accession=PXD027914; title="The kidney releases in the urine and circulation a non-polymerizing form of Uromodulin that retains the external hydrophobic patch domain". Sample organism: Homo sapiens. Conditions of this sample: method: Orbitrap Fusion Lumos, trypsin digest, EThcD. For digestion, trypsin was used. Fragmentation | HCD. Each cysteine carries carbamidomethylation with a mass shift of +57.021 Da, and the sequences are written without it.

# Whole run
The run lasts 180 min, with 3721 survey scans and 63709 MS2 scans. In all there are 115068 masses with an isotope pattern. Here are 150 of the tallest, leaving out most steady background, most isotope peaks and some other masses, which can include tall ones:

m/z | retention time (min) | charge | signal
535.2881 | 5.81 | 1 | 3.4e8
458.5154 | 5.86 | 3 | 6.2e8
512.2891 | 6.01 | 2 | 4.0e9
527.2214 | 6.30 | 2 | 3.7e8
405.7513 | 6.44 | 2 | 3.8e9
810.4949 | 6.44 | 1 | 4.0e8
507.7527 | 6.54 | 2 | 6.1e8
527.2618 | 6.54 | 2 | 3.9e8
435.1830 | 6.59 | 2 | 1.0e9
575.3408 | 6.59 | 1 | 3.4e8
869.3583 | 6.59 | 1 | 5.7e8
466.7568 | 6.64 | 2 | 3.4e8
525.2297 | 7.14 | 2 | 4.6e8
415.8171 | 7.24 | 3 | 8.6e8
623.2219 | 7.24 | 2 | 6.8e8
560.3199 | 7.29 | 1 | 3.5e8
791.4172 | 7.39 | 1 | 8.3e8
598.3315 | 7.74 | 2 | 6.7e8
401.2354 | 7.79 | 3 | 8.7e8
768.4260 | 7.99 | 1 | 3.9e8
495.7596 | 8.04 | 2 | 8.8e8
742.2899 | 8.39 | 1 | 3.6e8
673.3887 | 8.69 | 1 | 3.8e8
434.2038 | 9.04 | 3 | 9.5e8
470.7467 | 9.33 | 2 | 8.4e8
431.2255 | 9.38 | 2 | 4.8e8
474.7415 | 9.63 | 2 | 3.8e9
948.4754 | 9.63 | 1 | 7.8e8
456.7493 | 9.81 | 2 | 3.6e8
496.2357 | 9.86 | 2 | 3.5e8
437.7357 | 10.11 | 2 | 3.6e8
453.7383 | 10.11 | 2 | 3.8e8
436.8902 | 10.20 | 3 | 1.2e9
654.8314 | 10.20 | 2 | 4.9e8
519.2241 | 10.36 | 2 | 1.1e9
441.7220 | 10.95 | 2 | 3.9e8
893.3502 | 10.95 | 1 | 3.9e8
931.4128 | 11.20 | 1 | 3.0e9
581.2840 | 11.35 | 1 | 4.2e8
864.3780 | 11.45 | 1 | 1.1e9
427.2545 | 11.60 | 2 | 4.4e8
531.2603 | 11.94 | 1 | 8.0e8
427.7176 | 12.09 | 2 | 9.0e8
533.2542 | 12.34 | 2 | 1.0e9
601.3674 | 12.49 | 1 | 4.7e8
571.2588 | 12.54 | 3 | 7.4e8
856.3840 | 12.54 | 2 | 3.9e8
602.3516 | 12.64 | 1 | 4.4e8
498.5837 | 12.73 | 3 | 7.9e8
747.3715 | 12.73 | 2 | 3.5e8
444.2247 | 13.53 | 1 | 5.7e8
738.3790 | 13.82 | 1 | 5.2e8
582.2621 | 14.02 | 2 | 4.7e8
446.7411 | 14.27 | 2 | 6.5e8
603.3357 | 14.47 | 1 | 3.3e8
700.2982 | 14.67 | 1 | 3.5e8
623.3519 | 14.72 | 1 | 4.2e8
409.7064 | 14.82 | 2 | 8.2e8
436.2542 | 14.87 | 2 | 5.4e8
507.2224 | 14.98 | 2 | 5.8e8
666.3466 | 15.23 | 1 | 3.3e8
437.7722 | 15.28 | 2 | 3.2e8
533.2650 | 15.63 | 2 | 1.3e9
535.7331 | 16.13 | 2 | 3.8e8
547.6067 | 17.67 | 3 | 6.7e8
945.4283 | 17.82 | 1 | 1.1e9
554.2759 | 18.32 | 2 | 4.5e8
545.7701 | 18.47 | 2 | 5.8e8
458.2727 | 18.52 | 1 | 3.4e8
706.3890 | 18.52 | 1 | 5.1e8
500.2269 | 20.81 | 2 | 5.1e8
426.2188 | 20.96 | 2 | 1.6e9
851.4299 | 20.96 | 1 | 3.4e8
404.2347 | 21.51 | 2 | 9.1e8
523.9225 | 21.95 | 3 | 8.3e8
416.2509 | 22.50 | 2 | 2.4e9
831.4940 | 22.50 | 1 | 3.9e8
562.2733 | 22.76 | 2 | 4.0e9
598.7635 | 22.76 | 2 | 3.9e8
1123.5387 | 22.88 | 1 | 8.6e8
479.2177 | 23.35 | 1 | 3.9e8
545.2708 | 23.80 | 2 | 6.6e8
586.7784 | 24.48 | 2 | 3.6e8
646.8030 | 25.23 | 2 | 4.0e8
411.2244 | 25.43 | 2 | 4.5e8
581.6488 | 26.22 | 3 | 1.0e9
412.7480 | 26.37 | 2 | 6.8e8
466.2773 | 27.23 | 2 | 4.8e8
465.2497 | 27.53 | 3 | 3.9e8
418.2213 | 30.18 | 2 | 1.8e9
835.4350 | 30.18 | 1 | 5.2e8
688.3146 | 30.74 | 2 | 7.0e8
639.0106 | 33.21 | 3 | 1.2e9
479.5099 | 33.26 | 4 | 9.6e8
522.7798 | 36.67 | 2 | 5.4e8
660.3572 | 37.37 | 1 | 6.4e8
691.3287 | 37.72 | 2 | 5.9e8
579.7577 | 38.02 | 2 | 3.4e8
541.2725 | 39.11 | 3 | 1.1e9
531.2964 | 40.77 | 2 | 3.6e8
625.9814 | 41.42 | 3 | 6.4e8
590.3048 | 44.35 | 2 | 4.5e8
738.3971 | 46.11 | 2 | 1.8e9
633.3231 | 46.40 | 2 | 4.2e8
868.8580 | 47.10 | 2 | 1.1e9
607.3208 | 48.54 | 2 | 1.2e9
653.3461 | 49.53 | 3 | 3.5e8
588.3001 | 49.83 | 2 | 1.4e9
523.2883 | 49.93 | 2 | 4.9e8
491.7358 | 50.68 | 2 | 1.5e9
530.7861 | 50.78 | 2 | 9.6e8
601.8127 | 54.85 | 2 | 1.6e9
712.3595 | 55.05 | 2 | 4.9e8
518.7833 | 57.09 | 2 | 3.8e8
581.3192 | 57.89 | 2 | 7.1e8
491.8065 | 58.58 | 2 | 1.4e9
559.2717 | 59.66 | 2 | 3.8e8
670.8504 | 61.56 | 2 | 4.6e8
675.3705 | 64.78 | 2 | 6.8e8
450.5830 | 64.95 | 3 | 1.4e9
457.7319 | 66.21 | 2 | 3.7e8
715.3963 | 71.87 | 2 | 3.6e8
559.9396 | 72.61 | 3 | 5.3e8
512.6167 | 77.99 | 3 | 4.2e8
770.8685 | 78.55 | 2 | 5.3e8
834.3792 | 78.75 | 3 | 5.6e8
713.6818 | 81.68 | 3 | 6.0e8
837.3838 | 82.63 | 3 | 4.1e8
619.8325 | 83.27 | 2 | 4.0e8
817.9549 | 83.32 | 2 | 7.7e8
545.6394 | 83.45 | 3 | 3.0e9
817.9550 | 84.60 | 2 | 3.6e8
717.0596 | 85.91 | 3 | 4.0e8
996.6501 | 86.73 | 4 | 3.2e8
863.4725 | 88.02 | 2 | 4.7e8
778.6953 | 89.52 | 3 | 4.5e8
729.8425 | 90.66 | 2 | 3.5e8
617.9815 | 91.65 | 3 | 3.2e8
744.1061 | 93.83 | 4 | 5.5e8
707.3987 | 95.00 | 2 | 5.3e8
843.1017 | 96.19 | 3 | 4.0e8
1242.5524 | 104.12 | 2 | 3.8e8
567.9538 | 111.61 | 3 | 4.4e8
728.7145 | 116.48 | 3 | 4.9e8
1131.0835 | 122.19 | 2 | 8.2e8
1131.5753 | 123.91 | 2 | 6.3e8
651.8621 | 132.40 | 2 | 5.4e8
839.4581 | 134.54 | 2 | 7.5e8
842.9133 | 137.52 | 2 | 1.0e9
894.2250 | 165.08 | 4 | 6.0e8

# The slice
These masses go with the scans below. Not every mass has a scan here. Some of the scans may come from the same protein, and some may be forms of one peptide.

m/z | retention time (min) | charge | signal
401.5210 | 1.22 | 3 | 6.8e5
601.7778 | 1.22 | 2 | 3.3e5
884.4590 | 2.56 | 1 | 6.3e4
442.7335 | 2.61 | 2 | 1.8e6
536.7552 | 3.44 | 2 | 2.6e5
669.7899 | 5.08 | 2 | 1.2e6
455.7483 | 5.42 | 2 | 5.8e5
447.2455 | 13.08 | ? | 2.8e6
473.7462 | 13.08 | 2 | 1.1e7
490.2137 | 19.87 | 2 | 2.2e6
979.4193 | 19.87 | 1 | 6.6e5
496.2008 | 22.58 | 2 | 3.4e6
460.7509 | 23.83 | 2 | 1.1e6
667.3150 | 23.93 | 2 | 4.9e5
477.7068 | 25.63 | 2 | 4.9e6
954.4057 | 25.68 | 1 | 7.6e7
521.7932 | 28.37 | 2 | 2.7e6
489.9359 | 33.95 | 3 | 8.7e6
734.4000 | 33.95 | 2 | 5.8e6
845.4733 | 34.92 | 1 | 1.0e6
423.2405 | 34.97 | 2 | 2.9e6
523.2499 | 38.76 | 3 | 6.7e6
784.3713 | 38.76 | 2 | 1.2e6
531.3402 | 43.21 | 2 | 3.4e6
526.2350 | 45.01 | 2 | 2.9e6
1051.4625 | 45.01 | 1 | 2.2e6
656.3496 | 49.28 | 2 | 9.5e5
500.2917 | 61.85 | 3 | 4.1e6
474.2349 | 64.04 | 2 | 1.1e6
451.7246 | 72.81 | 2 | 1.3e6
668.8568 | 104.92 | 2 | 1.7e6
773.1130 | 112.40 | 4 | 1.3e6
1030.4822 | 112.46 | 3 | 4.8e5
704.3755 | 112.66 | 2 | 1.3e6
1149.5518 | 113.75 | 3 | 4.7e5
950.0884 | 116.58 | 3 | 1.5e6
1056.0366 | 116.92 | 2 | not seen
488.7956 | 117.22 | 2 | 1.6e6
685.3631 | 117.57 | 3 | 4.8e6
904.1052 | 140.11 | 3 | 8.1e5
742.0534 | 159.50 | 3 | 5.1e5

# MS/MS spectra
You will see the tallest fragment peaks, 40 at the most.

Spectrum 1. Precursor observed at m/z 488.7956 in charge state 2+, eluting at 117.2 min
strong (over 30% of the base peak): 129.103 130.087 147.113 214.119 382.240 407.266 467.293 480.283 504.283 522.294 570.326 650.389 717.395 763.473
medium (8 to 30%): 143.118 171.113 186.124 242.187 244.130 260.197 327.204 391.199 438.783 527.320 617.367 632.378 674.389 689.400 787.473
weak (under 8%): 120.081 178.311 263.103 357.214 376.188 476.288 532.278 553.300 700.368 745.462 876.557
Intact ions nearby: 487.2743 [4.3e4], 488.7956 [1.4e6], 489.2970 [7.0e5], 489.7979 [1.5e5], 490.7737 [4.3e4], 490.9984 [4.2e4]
Peptide: (+43.01)-GLLKDFLK [0.90]
Source protein: Pepsin A-3 (PGA3, P0DJD8) (or a close relative)
Peaks accounted for:
120.081  Imm-F
129.103  y1-H2O
130.087  y1-NH3
147.113  y1
186.124  a2
214.119  b2
242.187  y2-H2O
244.130  internal-KD
260.197  y2
263.103  internal-DF
327.204  b3
357.214  internal-LKD
376.188  internal-DFL
382.240  y6^2
391.199  internal-KDF
407.266  y3
438.783  y7^2
480.283  prec-NH3^2
504.283  y4-H2O
522.294  y4
553.300  b5-NH3
570.326  b5
632.378  y5-H2O
650.389  y5
689.400  a6
700.368  b6-NH3
717.395  b6
745.462  y6-H2O
763.473  y6
876.557  y7

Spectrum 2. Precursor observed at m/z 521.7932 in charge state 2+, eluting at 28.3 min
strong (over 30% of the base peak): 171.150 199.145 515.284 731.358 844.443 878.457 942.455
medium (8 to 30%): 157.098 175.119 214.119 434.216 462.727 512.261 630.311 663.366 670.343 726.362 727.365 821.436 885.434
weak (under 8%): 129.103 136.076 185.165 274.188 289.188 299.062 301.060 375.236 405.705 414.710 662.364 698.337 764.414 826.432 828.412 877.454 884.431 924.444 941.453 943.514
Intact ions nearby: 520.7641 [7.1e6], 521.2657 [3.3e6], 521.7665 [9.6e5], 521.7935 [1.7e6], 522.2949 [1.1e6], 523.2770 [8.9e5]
Peptide: VVLTDPEAAK [0.99]
Source protein: Lysosomal acid glucosylceramidase (GBA1, P04062)
Peaks accounted for:
129.103  y1-H2O
171.150  a2
199.145  b2
289.188  y3
515.284  y5
630.311  y6
731.358  y7
826.432  y8-H2O
844.443  y8
878.457  b9-H2O
943.514  y9
Another precursor seems to contribute: VGGTGM(+15.99)FTVR (2+, m/z 520.76): b2 157.098, y1 175.119, b3 214.119, y2 274.188, y3 375.236, y6 726.362, y8 884.431, y9 941.453

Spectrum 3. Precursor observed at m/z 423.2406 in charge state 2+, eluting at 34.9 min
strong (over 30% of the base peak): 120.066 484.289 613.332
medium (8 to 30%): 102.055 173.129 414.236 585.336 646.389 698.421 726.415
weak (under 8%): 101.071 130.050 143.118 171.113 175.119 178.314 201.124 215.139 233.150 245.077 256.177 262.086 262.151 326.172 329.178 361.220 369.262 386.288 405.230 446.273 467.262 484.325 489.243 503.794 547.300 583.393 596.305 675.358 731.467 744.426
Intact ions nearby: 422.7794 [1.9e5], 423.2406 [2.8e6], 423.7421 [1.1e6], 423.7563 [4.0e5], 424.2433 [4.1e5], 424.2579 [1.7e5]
Peptide: RVLDELT [0.85]; else RVLDEIT [0.15]
Source protein: Keratin, type I cytoskeletal 10 (KRT10, P13645) (or a close relative), a common contaminant
Peaks accounted for under the best match:
102.055  y1-H2O
120.066  y1
215.139  y2-H2O
233.150  y2
245.077  internal-DE
256.177  b2
369.262  b3
414.236  prec-H2O^2
467.262  b4-NH3
484.289  b4
585.336  a5
596.305  b5-NH3
613.332  b5
698.421  a6
726.415  b6

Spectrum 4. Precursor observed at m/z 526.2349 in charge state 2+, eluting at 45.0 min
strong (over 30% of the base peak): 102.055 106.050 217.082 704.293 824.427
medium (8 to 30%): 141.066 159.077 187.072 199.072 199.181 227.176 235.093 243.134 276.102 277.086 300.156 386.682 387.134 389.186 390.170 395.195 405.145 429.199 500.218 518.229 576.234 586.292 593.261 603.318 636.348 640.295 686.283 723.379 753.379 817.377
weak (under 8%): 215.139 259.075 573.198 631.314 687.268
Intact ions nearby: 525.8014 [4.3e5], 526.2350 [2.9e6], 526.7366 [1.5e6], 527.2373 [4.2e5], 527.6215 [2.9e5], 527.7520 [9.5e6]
Peptide: ADLEM(+15.99)QIES [0.99]
Source protein: Keratin, type I cytoskeletal 10 (KRT10, P13645) (or a close relative), a common contaminant
Peaks accounted for:
102.055  Imm-E
106.050  y1
159.077  a2
187.072  b2
215.139  internal-LE-CO
217.082  y2-H2O
235.093  y2
243.134  internal-LE
259.075  internal-EM(+15.99)-H2O
276.102  internal-M(+15.99)Q
277.086  internal-EM(+15.99)
300.156  b3
387.134  internal-EM(+15.99)Q-H2O
389.186  internal-M(+15.99)QI
390.170  internal-LEM(+15.99)
405.145  internal-EM(+15.99)Q
429.199  b4
518.229  internal-LEM(+15.99)Q
576.234  b5
640.295  b6-CH4SO
686.283  b6-H2O
687.268  b6-NH3
704.293  b6
753.379  b7-CH4SO
817.377  b7

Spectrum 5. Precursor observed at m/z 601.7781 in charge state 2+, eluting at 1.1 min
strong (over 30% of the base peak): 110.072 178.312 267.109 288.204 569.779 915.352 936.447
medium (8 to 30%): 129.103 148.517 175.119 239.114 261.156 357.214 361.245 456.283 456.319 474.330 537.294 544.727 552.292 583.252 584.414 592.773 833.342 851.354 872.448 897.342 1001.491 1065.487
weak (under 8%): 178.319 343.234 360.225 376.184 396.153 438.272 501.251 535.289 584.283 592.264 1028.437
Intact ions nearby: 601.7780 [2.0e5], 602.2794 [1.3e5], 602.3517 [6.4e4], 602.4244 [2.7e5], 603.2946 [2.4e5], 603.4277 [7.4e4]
Peptide: HEEEM(+15.99)KDLR [0.99]
Source protein: Keratin, type I cytoskeletal 10 (KRT10, P13645) (or a close relative), a common contaminant
Peaks accounted for:
110.072  Imm-H
175.119  y1
239.114  a2
267.109  b2
288.204  y2
357.214  internal-KDL
396.153  b3
569.779  prec-CH4SO^2
592.773  prec-H2O^2
851.354  b7-CH4SO
872.448  y7-CH4SO
897.342  b7-H2O
915.352  b7
936.447  y7
1001.491  y8-CH4SO
1028.437  b8
1065.487  y8

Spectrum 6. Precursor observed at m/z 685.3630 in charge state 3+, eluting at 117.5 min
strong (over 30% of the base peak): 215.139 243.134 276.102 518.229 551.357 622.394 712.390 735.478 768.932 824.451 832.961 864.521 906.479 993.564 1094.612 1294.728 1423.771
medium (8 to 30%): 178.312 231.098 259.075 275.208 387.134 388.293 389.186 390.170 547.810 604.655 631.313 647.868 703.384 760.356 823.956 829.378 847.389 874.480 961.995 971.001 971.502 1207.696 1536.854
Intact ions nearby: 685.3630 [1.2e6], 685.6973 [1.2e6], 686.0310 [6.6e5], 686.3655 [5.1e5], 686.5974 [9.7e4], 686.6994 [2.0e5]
Peptide: LEM(+15.99)QIESLTEELAYLKK [0.99]
Source protein: Keratin, type I cytoskeletal 10 (KRT10, P13645) (or a close relative), a common contaminant
Peaks accounted for:
215.139  a2
231.098  internal-TE
243.134  b2
275.208  y2
276.102  internal-M(+15.99)Q
388.293  y3
389.186  internal-M(+15.99)QI
390.170  b3
518.229  b4
547.810  y9^2
551.357  y4
604.655  y15^3
622.394  y5
631.313  b5
647.868  y11^2
703.384  y12-H2O^2
712.390  y12^2
735.478  y6
760.356  b6
768.932  y13^2
823.956  y14-H2O^2
824.451  y14-NH3^2
829.378  b7-H2O
832.961  y14^2
847.389  b7
864.521  y7
874.480  y15-CH4SO^2
906.479  y15^2
961.995  y16-H2O^2
971.001  y16^2
971.502  y16^2 isotope
993.564  y8
1094.612  y9
1207.696  y10
1294.728  y11
1423.771  y12
1536.854  y13

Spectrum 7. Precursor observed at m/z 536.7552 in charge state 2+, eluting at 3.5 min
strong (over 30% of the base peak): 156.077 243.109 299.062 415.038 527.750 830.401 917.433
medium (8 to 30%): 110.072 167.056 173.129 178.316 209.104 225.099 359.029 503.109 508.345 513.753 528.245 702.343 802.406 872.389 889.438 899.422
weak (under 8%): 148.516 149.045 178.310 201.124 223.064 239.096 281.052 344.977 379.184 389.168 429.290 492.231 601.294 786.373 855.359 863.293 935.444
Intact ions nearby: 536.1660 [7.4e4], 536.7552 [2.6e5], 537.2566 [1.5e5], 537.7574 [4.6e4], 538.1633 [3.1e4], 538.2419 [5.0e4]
Peptide: SLDRETQSH [0.99]
Source protein: Protocadherin-19 (PCDH19, Q8TAB3)
Peaks accounted for:
110.072  Imm-H
156.077  y1
173.129  a2
201.124  b2
225.099  y2-H2O
243.109  y2
379.184  y6^2
527.750  prec-H2O^2
528.245  prec-NH3^2
601.294  b5
702.343  b6
802.406  a7
830.401  b7
855.359  y7-NH3
872.389  y7
889.438  a8
899.422  b8-H2O
917.433  b8

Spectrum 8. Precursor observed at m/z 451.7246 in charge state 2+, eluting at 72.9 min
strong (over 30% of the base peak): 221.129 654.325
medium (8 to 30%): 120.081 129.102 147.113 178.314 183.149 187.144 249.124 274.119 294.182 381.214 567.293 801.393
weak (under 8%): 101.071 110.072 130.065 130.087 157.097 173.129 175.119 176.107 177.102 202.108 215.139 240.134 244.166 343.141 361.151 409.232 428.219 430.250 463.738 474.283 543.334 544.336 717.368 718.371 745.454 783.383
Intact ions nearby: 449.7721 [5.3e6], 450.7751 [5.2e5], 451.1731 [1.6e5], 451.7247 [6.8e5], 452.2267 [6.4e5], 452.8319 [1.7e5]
Peptide: TFSWSFK [0.99]
Peaks accounted for:
120.081  Imm-F
129.102  y1-H2O
130.087  y1-NH3
147.113  y1
221.129  a2
249.124  b2
274.119  internal-SW
294.182  y2
343.141  internal-SWS-H2O
361.151  internal-SWS
381.214  y3
567.293  y4
654.325  y5
783.383  y6-H2O
801.393  y6

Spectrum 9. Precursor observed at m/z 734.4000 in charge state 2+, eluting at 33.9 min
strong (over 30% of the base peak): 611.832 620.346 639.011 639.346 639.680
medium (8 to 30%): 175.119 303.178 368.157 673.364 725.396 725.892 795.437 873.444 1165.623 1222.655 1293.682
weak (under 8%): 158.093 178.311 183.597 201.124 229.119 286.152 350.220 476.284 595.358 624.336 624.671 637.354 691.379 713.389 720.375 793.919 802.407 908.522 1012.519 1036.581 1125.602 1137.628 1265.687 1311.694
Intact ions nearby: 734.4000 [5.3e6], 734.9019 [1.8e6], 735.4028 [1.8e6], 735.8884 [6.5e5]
Peptide: VEPLRAELQEGAR [0.99]
Source protein: Apolipoprotein A-I (APOA1, P02647)
Peaks accounted for:
158.093  y1-NH3
175.119  y1
201.124  a2
229.119  b2
286.152  y3-NH3
303.178  y3
595.358  b5
611.832  b11^2
620.346  y11^2
673.364  y6
725.396  prec-H2O^2
725.892  prec-NH3^2
795.437  b7
802.407  y7
873.444  y8
908.522  b8
1012.519  y9-NH3
1036.581  b9
1125.602  y10-NH3
1137.628  a10
1165.623  b10
1222.655  b11
1265.687  a12
1293.682  b12

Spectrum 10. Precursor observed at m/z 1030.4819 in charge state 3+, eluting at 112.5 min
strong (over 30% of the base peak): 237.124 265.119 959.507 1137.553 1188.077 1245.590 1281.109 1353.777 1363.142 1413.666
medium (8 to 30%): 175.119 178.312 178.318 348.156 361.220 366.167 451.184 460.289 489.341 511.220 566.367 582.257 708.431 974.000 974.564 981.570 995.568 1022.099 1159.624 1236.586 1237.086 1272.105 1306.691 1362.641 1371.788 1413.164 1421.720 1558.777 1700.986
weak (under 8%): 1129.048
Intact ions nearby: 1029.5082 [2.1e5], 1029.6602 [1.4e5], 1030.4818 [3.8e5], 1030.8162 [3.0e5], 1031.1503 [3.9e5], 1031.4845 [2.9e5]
Peptide: TYTYADTPDDFQLHN(+0.98)FSLPEEDTKLK [0.99]
Source protein: Lysosomal acid glucosylceramidase (GBA1, P04062)
Peaks accounted for:
237.124  a2
265.119  b2
348.156  b3-H2O
366.167  b3
451.184  internal-TYAD
489.341  y4
511.220  b4-H2O
582.257  b5-H2O
959.507  y8
974.000  y16^2
1129.048  y19-NH3^2
1137.553  y19^2
1159.624  y10
1188.077  y20^2
1236.586  y21-H2O^2
1237.086  y21-NH3^2
1245.590  y21^2
1272.105  y22-H2O^2
1281.109  y22^2
1306.691  y11
1362.641  y23^2
1363.142  y23^2 isotope
1413.164  y24^2
1413.666  y24^2 isotope
1421.720  y12
1558.777  y13

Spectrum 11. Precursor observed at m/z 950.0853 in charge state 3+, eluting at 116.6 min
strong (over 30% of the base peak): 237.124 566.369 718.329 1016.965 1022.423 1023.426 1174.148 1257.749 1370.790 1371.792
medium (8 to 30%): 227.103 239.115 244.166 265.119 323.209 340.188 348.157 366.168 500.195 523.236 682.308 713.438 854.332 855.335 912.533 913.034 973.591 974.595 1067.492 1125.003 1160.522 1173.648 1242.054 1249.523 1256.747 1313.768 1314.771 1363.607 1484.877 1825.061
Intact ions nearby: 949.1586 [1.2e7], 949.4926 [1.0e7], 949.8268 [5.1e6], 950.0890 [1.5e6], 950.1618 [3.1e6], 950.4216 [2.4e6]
Against scan 10, this peptide measures about 241.19 Da lighter. Recurring here: that scan's b2 and b3. Shifted by that mass, divided by the ion's charge: scan 10's y8 to 718.329 (y6 here), y19^2 to 1016.965 (y17^2 here), y20^2 to 1067.492 (y18^2 here), y21^2 to 1125.003 (y19^2 here), y22^2 to 1160.522 (y20^2 here).
Peptide: TYTYADTPDDFQLHN(+0.98)FSLPEEDTK [0.60]; else TYTYADTPDDFQ(+0.98)LHNFSLPEEDTK [0.15]
Source protein: Lysosomal acid glucosylceramidase (GBA1, P04062), if the peptide is right
Peaks accounted for under the best match:
237.124  a2
265.119  b2
340.188  internal-LPE
348.157  b3-H2O
366.168  b3
718.329  y6
1016.965  y17^2
1067.492  y18^2
1125.003  y19^2
1160.522  y20^2
1242.054  y21^2

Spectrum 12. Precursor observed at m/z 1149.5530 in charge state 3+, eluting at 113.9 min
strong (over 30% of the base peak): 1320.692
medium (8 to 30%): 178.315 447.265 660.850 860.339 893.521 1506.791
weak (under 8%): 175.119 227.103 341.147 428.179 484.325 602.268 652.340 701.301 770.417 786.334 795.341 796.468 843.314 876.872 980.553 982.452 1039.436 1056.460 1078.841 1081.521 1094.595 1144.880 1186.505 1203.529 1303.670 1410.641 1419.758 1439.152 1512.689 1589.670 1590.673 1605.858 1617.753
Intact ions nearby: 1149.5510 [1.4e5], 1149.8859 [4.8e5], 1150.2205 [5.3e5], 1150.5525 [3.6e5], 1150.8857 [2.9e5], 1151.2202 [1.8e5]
Peptide: VTDSNDNNPVFSESTYAVSVPENSPPNTPVIR [0.90]
Source protein: Protocadherin-19 (PCDH19, Q8TAB3)
Peaks accounted for:
175.119  y1
227.103  internal-PE
341.147  internal-PEN
428.179  internal-PENS
447.265  y8^2
484.325  y4
652.340  y12-NH3^2
660.850  y12^2
796.468  y7
843.314  b8-NH3
860.339  b8
893.521  y8
980.553  y9
1039.436  b10-NH3
1056.460  b10
1094.595  y10
1186.505  b11-NH3
1203.529  b11
1303.670  y12-NH3
1320.692  y12
1419.758  y13
1506.791  y14
1589.670  b15-H2O
1590.673  b15-H2O isotope
1605.858  y15

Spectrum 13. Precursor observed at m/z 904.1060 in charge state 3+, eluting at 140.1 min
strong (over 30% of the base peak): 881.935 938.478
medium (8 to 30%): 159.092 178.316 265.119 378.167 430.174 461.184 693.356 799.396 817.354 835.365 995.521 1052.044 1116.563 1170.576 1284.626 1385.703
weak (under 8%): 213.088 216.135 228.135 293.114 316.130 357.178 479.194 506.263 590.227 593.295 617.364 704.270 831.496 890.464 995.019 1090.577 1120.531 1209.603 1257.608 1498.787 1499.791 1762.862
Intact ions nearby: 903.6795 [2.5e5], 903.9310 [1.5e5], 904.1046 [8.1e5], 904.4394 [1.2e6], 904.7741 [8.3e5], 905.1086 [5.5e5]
Peptide: EYWENLLPASGRPFCPSLSKPDF [0.90]
Source protein: S-methylmethionine--homocysteine S-methyltransferase BHMT2 (BHMT2, Q9H2M3)
Peaks accounted for:
159.092  Imm-W
213.088  internal-PD
216.135  internal-SK
228.135  internal-NL
265.119  a2
293.114  b2
316.130  internal-WE
357.178  internal-ENL
378.167  y3
430.174  internal-WEN
461.184  b3-H2O
479.194  b3
506.263  y4
590.227  b4-H2O
593.295  y5
704.270  b5-H2O
817.354  b6-H2O
835.365  b6
881.935  y16^2
890.464  y8
938.478  y17^2
995.019  y18^2
995.521  y18^2 isotope
1052.044  y19^2
1116.563  y20^2
1209.603  y21^2
1762.862  y16

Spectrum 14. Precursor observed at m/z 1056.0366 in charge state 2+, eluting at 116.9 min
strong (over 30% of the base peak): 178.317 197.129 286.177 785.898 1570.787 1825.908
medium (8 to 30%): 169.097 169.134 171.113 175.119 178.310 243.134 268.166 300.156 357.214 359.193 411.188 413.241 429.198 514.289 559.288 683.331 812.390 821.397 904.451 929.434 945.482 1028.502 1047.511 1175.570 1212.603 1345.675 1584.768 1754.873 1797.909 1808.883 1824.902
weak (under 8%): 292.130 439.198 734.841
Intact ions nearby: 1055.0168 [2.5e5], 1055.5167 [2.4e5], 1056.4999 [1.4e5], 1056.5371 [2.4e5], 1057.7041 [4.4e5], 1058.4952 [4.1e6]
Peptide: QYFTVFDRANN(+0.98)QVGLAPVA [0.35]; else QYFTVFDRAN(+0.98)NQVGLAPVA [0.20]; else QYFTVFDRANNQ(+0.98)VGLAPVA [0.15]
Source protein: Pepsin A-3 (PGA3, P0DJD8) (or a close relative), if the peptide is right
Peaks accounted for under the best match:
171.113  y2-H2O
268.166  y3-H2O
286.177  y3
292.130  b2
357.214  y4
439.198  b3
734.841  b12-NH3^2
812.390  b14-H2O^2
821.397  b14^2
904.451  b16-H2O^2
1047.511  prec-NH3^2
1584.768  b13
1754.873  b15
1797.909  a16
1808.883  b16-NH3
1825.908  b16

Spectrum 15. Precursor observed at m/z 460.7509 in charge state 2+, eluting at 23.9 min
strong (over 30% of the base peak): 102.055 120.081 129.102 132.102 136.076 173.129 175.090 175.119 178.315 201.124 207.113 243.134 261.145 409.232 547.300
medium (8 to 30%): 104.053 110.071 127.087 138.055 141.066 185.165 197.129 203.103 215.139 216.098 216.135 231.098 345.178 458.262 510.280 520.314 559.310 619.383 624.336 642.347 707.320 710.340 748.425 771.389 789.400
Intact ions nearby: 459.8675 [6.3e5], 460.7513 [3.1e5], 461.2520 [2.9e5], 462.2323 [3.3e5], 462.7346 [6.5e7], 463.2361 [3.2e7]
Peptide: SKELTTEI [0.99]
Source protein: Keratin, type I cytoskeletal 10 (KRT10, P13645) (or a close relative), a common contaminant
Peaks accounted for:
102.055  Imm-E
132.102  y1
216.135  b2
243.134  y2-H2O
261.145  y2
345.178  b3
458.262  b4
559.310  b5
642.347  b6-H2O
771.389  b7-H2O
789.400  b7

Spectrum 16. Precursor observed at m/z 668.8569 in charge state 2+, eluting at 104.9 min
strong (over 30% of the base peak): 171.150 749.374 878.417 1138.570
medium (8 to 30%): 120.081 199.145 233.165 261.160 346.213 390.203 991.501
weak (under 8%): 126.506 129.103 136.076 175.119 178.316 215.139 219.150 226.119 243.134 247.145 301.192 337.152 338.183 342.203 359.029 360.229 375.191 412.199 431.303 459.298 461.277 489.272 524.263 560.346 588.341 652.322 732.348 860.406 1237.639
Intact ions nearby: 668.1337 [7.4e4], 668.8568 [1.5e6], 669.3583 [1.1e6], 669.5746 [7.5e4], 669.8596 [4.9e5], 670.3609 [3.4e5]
Peptide: VVFLEPQWYR [0.99]
Source protein: Low affinity immunoglobulin gamma Fc region receptor III-A (FCGR3A, P08637)
Peaks accounted for:
120.081  Imm-F
136.076  Imm-Y
171.150  a2
175.119  y1
199.145  b2
215.139  internal-LE-CO
219.150  internal-VF-CO
226.119  internal-PQ
233.165  internal-FL-CO
243.134  internal-LE
247.145  internal-VF
261.160  internal-FL
338.183  y2
346.213  b3
360.229  internal-VFL
375.191  y5^2
390.203  internal-FLE
412.199  internal-PQW
431.303  a4
459.298  b4
489.272  internal-VFLE
524.263  y3
560.346  a5
588.341  b5
652.322  y4
732.348  y5-NH3
749.374  y5
860.406  y6-H2O
878.417  y6
991.501  y7
1138.570  y8
1237.639  y9

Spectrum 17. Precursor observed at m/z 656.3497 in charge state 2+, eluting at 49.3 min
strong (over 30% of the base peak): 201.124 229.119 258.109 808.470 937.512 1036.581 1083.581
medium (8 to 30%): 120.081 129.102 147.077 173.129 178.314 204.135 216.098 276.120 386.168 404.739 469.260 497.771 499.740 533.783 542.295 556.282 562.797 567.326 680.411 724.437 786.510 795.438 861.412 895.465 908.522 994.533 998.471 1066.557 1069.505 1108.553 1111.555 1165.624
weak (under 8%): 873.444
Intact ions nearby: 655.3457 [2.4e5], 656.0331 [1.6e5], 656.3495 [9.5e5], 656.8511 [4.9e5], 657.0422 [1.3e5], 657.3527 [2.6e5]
Relative to scan 9, this peptide measures about 156.10 Da lighter. Shared peaks include that scan's b2, b7, b8, b9 and b10. Moved by the same mass, divided by the ion's charge: that scan's y3 to 147.077 (y2 here), y11^2 to 542.295 (y10^2 here).
Peptide: VEPLRAELQEGA [0.99]
Source protein: Apolipoprotein A-I (APOA1, P02647)
Peaks accounted for:
147.077  y2
201.124  a2
229.119  b2
258.109  y3-H2O
276.120  y3
386.168  y4-H2O
533.783  y10-NH3^2
542.295  y10^2
567.326  internal-PLRAE
680.411  internal-PLRAEL
795.438  b7
873.444  y8
908.522  b8
1036.581  b9
1066.557  y10-NH3
1083.581  y10
1165.624  b10

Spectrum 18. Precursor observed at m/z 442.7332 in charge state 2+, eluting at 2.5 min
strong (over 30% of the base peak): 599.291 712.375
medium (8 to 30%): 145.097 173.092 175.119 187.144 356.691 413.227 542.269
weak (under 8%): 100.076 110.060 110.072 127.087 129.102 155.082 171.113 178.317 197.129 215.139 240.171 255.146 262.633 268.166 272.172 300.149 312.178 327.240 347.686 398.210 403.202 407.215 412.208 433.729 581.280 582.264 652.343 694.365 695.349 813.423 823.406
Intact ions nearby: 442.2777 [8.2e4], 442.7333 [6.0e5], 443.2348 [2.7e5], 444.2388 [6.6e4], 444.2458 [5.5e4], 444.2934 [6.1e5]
Peptide: ATLGETHR [0.99]
Source protein: Lysosomal acid glucosylceramidase (GBA1, P04062)
Peaks accounted for:
110.072  Imm-H
145.097  a2
155.082  b2-H2O
171.113  internal-LG
173.092  b2
175.119  y1
187.144  internal-TL-CO
197.129  internal-TL-H2O
215.139  internal-TL
262.633  y4-H2O^2
268.166  b3-H2O
300.149  y5^2
312.178  y2
347.686  y6-H2O^2
356.691  y6^2
398.210  y7-H2O^2
407.215  y7^2
413.227  y3
433.729  prec-H2O^2
542.269  y4
581.280  y5-H2O
582.264  y5-NH3
599.291  y5
694.365  y6-H2O
695.349  y6-NH3
712.375  y6
813.423  y7

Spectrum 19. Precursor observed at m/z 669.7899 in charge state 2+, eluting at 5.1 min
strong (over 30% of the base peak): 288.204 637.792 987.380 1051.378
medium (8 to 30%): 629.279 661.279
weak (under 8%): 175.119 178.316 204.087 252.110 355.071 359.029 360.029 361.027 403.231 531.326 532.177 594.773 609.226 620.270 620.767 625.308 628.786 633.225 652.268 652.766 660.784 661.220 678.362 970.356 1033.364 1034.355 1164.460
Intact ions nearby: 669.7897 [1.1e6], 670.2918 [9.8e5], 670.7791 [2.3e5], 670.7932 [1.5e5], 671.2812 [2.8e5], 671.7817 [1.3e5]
Relative to scan 5, the neutral mass is about 136.02 Da heavier. The peaks in common include scan 5's y1 and y2. Moved by the same mass: that scan's b3 to 532.177 (b4 here), b7 to 1051.378 (b8 here), b8 to 1164.460 (b9 here).
Peptide: NHEEEM(+15.99)KDLR plus a sodium ion in place of a proton (+21.982 Da), site not determined [0.90]
Source protein: Keratin, type I cytoskeletal 10 (KRT10, P13645) (or a close relative), a common contaminant
Peaks accounted for:
175.119  y1
252.110  b2
288.204  y2
403.231  y3
531.326  y4
532.177  b4
633.225  a5
637.792  prec-CH4SO^2
660.784  prec-H2O^2
661.220  b5
661.279  prec-NH3^2
678.362  y5
987.380  b8-CH4SO
1033.364  b8-H2O
1034.355  b8-NH3
1051.378  b8
1164.460  b9

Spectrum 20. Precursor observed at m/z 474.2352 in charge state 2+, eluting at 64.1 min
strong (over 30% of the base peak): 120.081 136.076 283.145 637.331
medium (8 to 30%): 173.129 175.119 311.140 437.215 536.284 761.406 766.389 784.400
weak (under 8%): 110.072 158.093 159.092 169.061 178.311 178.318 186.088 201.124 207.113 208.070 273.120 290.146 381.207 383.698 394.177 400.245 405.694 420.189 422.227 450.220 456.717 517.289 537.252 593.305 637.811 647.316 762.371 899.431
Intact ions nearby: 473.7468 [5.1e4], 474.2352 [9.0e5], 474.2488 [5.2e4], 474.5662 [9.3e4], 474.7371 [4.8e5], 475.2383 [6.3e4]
Peptide: YFTVFDR [0.99]
Source protein: Pepsin A-3 (PGA3, P0DJD8) (or a close relative)
Peaks accounted for:
120.081  Imm-F
136.076  Imm-Y
158.093  y1-NH3
173.129  internal-TV-CO
175.119  y1
201.124  internal-TV
273.120  y2-NH3
283.145  a2
290.146  y2
311.140  b2
383.698  y6-H2O^2
394.177  b3-H2O
420.189  y3-NH3
437.215  y3
536.284  y4
637.331  y5
766.389  y6-H2O
784.400  y6

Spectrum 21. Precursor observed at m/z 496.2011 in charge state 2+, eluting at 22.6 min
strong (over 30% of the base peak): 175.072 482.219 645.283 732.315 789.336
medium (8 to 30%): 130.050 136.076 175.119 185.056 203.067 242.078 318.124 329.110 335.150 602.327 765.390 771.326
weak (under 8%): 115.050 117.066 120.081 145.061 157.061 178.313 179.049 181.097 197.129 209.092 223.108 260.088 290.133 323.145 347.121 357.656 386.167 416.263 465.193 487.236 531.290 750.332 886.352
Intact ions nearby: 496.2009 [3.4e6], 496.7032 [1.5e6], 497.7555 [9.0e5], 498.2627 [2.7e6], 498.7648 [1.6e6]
Peptide: DSGSYFCR [0.99]
Source protein: Low affinity immunoglobulin gamma Fc region receptor III-A (FCGR3A, P08637) (or a close relative)
Peaks accounted for:
117.066  internal-SG-CO
120.081  Imm-F
136.076  Imm-Y
145.061  internal-SG
175.072  a2
175.119  y1
185.056  b2-H2O
203.067  b2
242.078  b3-H2O
260.088  b3
318.124  y2-NH3
323.145  y4^2
329.110  b4-H2O
335.150  y2
347.121  b4
357.656  y5-H2O^2
386.167  y6-H2O^2
465.193  y3-NH3
482.219  y3
645.283  y4
732.315  y5
771.326  y6-H2O
789.336  y6

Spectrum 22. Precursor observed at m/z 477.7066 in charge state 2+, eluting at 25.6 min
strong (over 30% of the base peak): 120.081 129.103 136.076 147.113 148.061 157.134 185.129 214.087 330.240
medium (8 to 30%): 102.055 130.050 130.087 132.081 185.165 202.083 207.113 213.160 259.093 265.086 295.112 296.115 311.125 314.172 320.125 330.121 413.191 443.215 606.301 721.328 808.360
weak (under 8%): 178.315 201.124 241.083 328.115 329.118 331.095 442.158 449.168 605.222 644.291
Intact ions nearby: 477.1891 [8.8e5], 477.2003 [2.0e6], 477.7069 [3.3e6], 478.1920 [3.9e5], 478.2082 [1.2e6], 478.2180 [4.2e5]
Peptide: ALEESNYE [0.98]
Source protein: Keratin, type I cytoskeletal 10 (KRT10, P13645) (or a close relative), a common contaminant
Peaks accounted for:
102.055  Imm-E
130.050  y1-H2O
136.076  Imm-Y
148.061  y1
157.134  a2
185.129  b2
311.125  y2
314.172  b3
443.215  b4
644.291  b6

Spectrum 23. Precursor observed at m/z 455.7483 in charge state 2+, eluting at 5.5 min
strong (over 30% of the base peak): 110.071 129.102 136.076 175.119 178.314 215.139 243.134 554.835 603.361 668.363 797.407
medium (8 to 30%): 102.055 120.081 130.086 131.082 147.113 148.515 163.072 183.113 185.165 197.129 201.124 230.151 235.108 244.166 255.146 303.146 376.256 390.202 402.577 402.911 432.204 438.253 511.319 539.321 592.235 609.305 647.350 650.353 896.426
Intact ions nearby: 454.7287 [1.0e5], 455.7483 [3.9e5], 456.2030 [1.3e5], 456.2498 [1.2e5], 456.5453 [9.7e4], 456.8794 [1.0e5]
Peptide: LEEYTKK [0.99]
Source protein: Apolipoprotein A-I (APOA1, P02647)
Peaks accounted for:
102.055  Imm-E
129.102  y1-H2O
130.086  y1-NH3
136.076  Imm-Y
147.113  y1
215.139  a2
243.134  b2
376.256  y3
390.202  y6-H2O^2
539.321  y4
650.353  y5-H2O
668.363  y5
797.407  y6

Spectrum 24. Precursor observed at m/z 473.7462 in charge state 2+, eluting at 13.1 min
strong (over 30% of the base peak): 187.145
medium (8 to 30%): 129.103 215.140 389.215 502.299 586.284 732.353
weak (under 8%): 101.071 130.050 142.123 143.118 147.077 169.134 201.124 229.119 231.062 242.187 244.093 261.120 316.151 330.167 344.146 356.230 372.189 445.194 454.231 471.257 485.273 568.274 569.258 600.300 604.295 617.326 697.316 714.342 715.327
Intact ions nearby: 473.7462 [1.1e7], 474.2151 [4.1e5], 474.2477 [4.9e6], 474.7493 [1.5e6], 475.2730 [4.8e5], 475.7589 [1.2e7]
Peptide: TIDDLKNQ [0.99]
Source protein: Keratin, type I cytoskeletal 10 (KRT10, P13645) (or a close relative), a common contaminant
Peaks accounted for:
101.071  Imm-Q
130.050  y1-NH3
147.077  y1
187.145  a2
201.124  internal-ID-CO
215.140  b2
229.119  internal-ID
231.062  internal-DD
242.187  internal-LK
244.093  y2-NH3
261.120  y2
330.167  b3
344.146  internal-IDD
356.230  internal-LKN
372.189  y3-NH3
389.215  y3
445.194  b4
471.257  internal-DLKN
485.273  y4-NH3
502.299  y4
600.300  y5-NH3
617.326  y5
714.342  y6-H2O
715.327  y6-NH3
732.353  y6

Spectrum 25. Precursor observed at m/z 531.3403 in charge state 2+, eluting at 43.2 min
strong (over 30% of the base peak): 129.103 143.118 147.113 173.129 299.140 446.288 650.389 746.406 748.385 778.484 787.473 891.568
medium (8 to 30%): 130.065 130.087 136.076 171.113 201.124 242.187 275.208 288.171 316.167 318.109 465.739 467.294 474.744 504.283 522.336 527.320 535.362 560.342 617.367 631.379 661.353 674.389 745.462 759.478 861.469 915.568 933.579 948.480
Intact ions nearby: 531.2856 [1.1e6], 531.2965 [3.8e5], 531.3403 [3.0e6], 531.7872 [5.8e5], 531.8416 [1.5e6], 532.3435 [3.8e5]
Peptide: GLLKDFLKK [0.99]
Source protein: Pepsin A-3 (PGA3, P0DJD8) (or a close relative)
Peaks accounted for:
129.103  y1-H2O
130.087  y1-NH3
143.118  a2
147.113  y1
171.113  b2
242.187  internal-LK
275.208  y2
446.288  y7^2
504.283  internal-LKDF
522.336  prec-H2O^2
527.320  b5
535.362  y4
650.389  y5
674.389  b6
759.478  a7
778.484  y6
787.473  b7
891.568  y7
915.568  b8

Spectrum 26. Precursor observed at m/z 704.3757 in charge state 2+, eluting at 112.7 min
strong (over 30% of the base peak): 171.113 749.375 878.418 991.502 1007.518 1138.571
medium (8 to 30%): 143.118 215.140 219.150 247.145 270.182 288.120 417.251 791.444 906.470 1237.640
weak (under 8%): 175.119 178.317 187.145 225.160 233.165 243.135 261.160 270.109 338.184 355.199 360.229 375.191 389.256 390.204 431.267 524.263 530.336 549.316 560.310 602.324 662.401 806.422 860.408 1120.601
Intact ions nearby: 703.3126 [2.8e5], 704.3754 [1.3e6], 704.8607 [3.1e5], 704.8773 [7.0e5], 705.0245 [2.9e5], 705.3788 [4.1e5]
Relative to scan 16, the neutral mass is about 71.04 Da heavier. Shared peaks include scan 16's y2, y3, y5, y5^2, y6, y7, y8 and y9. Moved by the same mass: scan 16's b2 to 270.182 (b3 here), b3 to 417.251 (b4 here), b4 to 530.336 (b5 here).
Peptide: AVVFLEPQWYR [0.99]
Source protein: Low affinity immunoglobulin gamma Fc region receptor III-A (FCGR3A, P08637)
Peaks accounted for:
143.118  a2
171.113  b2
175.119  y1
215.140  internal-LE-CO
219.150  internal-VF-CO
233.165  internal-FL-CO
243.135  internal-LE
247.145  internal-VF
261.160  internal-FL
270.182  b3
338.184  y2
360.229  internal-VFL
375.191  y5^2
389.256  a4
390.204  internal-FLE
417.251  b4
524.263  y3
530.336  b5
749.375  y5
860.408  y6-H2O
878.418  y6
991.502  y7
1138.571  y8
1237.640  y9
Another precursor seems to contribute: ADTLTDEINFLR (2+, m/z 704.36): b3 288.120, y4 549.316, y5 662.401, y6 791.444, y7 906.470, y8 1007.518, y9 1120.601

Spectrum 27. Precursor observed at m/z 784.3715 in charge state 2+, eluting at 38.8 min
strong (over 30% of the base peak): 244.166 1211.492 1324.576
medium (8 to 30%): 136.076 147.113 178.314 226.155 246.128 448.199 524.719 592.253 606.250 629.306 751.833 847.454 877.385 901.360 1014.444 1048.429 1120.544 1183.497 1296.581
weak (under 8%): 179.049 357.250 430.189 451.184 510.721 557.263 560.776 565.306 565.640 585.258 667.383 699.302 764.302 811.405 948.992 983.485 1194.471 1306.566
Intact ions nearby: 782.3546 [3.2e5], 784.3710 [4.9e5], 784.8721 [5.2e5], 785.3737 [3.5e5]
Peptide: YFHHNSDFYIPK [0.99]
Source protein: Low affinity immunoglobulin gamma Fc region receptor III-A (FCGR3A, P08637)
Peaks accounted for:
136.076  Imm-Y
147.113  y1
226.155  y2-H2O
244.166  y2
357.250  y3
430.189  b3-H2O
448.199  b3
451.184  b7^2
524.719  b8^2
557.263  a4
560.776  y9^2
585.258  b4
606.250  b9^2
629.306  y10^2
667.383  y5
699.302  b5
901.360  b7
983.485  y8
1048.429  b8
1120.544  y9
1183.497  a9
1194.471  b9-NH3
1211.492  b9
1296.581  a10
1306.566  b10-H2O
1324.576  b10

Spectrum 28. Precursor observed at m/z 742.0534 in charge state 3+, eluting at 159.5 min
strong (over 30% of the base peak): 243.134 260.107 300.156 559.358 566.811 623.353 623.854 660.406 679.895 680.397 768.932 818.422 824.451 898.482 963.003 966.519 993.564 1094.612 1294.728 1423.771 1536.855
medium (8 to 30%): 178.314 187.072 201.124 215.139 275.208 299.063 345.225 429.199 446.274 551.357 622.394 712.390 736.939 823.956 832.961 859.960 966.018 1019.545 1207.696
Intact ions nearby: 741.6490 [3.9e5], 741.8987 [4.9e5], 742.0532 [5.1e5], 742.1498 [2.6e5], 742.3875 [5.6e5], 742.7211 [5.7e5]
Compared with scan 6, this peptide measures about 170.07 Da heavier. Shared peaks include that scan's y9, y10, y11, y12, y12^2, y13, y13^2 and y14^2.
Peptide: ADLEMQIESLTEELAYLKK [0.99]
Source protein: Keratin, type I cytoskeletal 10 (KRT10, P13645) (or a close relative), a common contaminant
Peaks accounted for:
187.072  b2
201.124  internal-SL
215.139  internal-LT
243.134  internal-LE
260.107  internal-MQ
275.208  y2
300.156  b3
429.199  b4
551.357  y4
622.394  y5
712.390  y12^2
768.932  y13^2
823.956  y14-H2O^2
824.451  y14-NH3^2
832.961  y14^2
898.482  y15^2
963.003  y16^2
993.564  y8
1019.545  y17^2
1094.612  y9
1207.696  y10
1294.728  y11
1423.771  y12
1536.855  y13

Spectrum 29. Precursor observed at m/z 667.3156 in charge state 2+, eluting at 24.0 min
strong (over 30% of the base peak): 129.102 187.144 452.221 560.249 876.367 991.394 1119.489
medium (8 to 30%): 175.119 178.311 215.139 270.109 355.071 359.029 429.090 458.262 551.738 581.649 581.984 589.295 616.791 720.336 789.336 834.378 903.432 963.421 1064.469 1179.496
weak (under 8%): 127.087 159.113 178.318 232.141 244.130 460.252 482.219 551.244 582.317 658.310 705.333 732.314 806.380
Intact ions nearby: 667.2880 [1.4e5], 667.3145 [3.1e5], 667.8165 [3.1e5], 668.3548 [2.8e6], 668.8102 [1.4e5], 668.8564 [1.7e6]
Against scan 21, this peptide measures about 342.23 Da heavier. Recurring here: that scan's y1, y3, y5 and y6.
Peptide: TLKDSGSYFCR [0.99]
Source protein: Low affinity immunoglobulin gamma Fc region receptor III-A (FCGR3A, P08637) (or a close relative)
Peaks accounted for:
175.119  y1
187.144  a2
215.139  b2
244.130  internal-KD
458.262  b4
482.219  y3
551.244  y9-H2O^2
551.738  y9-NH3^2
560.249  y9^2
616.791  y10^2
658.310  prec-H2O^2
732.314  y5
789.336  y6
876.367  y7
991.394  y8
1119.489  y9

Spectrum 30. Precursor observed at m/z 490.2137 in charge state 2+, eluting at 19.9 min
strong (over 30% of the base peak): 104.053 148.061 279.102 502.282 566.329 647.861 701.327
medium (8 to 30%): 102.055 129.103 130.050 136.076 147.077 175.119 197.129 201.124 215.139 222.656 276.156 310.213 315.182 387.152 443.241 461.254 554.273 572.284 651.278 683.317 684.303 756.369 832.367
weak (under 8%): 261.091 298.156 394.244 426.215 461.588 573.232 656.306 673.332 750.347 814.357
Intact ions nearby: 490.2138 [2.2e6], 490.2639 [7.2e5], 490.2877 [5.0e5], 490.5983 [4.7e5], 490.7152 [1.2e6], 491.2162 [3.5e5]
Peptide: KWQEEME [0.99]
Source protein: Apolipoprotein A-I (APOA1, P02647)
Peaks accounted for:
102.055  Imm-E
104.053  Imm-M
130.050  y1-H2O
148.061  y1
261.091  y2-H2O
279.102  y2
298.156  b2-NH3
315.182  b2
387.152  internal-QEE
426.215  b3-NH3
443.241  b3
554.273  b4-H2O
572.284  b4
573.232  internal-WQEE
673.332  a5
683.317  b5-H2O
684.303  b5-NH3
701.327  b5
814.357  b6-H2O
832.367  b6

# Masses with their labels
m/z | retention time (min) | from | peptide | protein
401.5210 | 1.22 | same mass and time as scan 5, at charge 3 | HEEEM(+15.99)KDLR | KRT10 (or a close relative), a contaminant
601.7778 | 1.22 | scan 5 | HEEEM(+15.99)KDLR | KRT10 (or a close relative), a contaminant
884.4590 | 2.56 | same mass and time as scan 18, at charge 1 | ATLGETHR | GBA1
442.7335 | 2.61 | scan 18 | ATLGETHR | GBA1
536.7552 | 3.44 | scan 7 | SLDRETQSH | PCDH19
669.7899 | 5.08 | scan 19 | NHEEEM(+15.99)KDLR plus a sodium ion in place of a proton (+21.982 Da), site not determined | KRT10 (or a close relative), a contaminant
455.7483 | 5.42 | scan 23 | LEEYTKK | APOA1
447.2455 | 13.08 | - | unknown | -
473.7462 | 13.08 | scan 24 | TIDDLKNQ | KRT10 (or a close relative), a contaminant
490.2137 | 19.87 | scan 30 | KWQEEME | APOA1
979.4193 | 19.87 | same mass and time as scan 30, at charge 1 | KWQEEME | APOA1
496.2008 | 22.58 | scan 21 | DSGSYFCR | FCGR3A (or a close relative)
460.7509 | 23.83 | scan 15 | SKELTTEI | KRT10 (or a close relative), a contaminant
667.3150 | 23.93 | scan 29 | TLKDSGSYFCR | FCGR3A (or a close relative)
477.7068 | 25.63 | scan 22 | ALEESNYE | KRT10 (or a close relative), a contaminant
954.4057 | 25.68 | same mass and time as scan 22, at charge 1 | ALEESNYE | KRT10 (or a close relative), a contaminant
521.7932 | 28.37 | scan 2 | VVLTDPEAAK | GBA1
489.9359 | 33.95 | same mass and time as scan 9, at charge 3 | VEPLRAELQEGAR | APOA1
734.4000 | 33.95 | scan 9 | VEPLRAELQEGAR | APOA1
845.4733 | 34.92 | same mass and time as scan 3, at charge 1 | RVLDELT | KRT10 (or a close relative), a contaminant
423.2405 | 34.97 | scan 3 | RVLDELT | KRT10 (or a close relative), a contaminant
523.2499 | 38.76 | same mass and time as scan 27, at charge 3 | YFHHNSDFYIPK | FCGR3A
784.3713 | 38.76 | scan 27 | YFHHNSDFYIPK | FCGR3A
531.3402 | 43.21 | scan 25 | GLLKDFLKK | PGA3 (or a close relative)
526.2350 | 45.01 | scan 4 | ADLEM(+15.99)QIES | KRT10 (or a close relative), a contaminant
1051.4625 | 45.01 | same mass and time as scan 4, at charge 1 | ADLEM(+15.99)QIES | KRT10 (or a close relative), a contaminant
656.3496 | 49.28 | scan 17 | VEPLRAELQEGA | APOA1
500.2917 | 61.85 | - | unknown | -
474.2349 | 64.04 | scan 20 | YFTVFDR | PGA3 (or a close relative)
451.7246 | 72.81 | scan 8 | TFSWSFK | -
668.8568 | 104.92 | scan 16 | VVFLEPQWYR | FCGR3A
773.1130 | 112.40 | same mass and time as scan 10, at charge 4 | TYTYADTPDDFQLHN(+0.98)FSLPEEDTKLK | GBA1
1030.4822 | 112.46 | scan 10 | TYTYADTPDDFQLHN(+0.98)FSLPEEDTKLK | GBA1
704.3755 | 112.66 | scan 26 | AVVFLEPQWYR | FCGR3A
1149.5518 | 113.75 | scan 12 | VTDSNDNNPVFSESTYAVSVPENSPPNTPVIR | PCDH19
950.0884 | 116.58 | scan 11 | TYTYADTPDDFQLHN(+0.98)FSLPEEDTK (uncertain) | GBA1, if the peptide is right
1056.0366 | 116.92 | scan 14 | QYFTVFDRANN(+0.98)QVGLAPVA (only a guess) | PGA3 (or a close relative), if the peptide is right
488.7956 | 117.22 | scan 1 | (+43.01)-GLLKDFLK | PGA3 (or a close relative)
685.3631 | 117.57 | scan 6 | LEM(+15.99)QIESLTEELAYLKK | KRT10 (or a close relative), a contaminant
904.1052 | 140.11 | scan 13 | EYWENLLPASGRPFCPSLSKPDF | BHMT2
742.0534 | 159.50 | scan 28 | ADLEMQIESLTEELAYLKK | KRT10 (or a close relative), a contaminant

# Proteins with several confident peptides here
- Scans 1, 20 and 25: 3 peptides of Pepsin A-3 (PGA3, P0DJD8). These scans cover residues 36-44 and 371-377 of its 388 residues. Each could also come from a close relative. Scan 14 may belong here too.
- Scans 2, 10 and 18: 3 peptides of Lysosomal acid glucosylceramidase (GBA1, P04062). These scans cover residues 171-196, 333-342 and 361-368 of its 536 residues. Scan 11 may belong here too.
- Scans 3, 4, 5, 6, 15, 19, 22, 24 and 28: 9 peptides of Keratin, type I cytoskeletal 10 (KRT10, P13645), a common contaminant. These scans cover residues 166-173, 202-209, 257-263, 267-295 and 344-351 of its 584 residues. 2 of the peptides could also come from a close relative.
- Scans 7 and 12: 2 peptides of Protocadherin-19 (PCDH19, Q8TAB3). These scans cover residues 195-203 and 228-259 of its 1148 residues.
- Scans 9, 17, 23 and 30: 4 peptides of Apolipoprotein A-I (APOA1, P02647). These scans cover residues 131-137, 143-155 and 257-263 of its 267 residues.
- Scans 16, 21, 26, 27 and 29: 5 peptides of Low affinity immunoglobulin gamma Fc region receptor III-A (FCGR3A, P08637). These scans cover residues 26-36, 150-161 and 163-173 of its 254 residues. 2 of the peptides could also come from a close relative.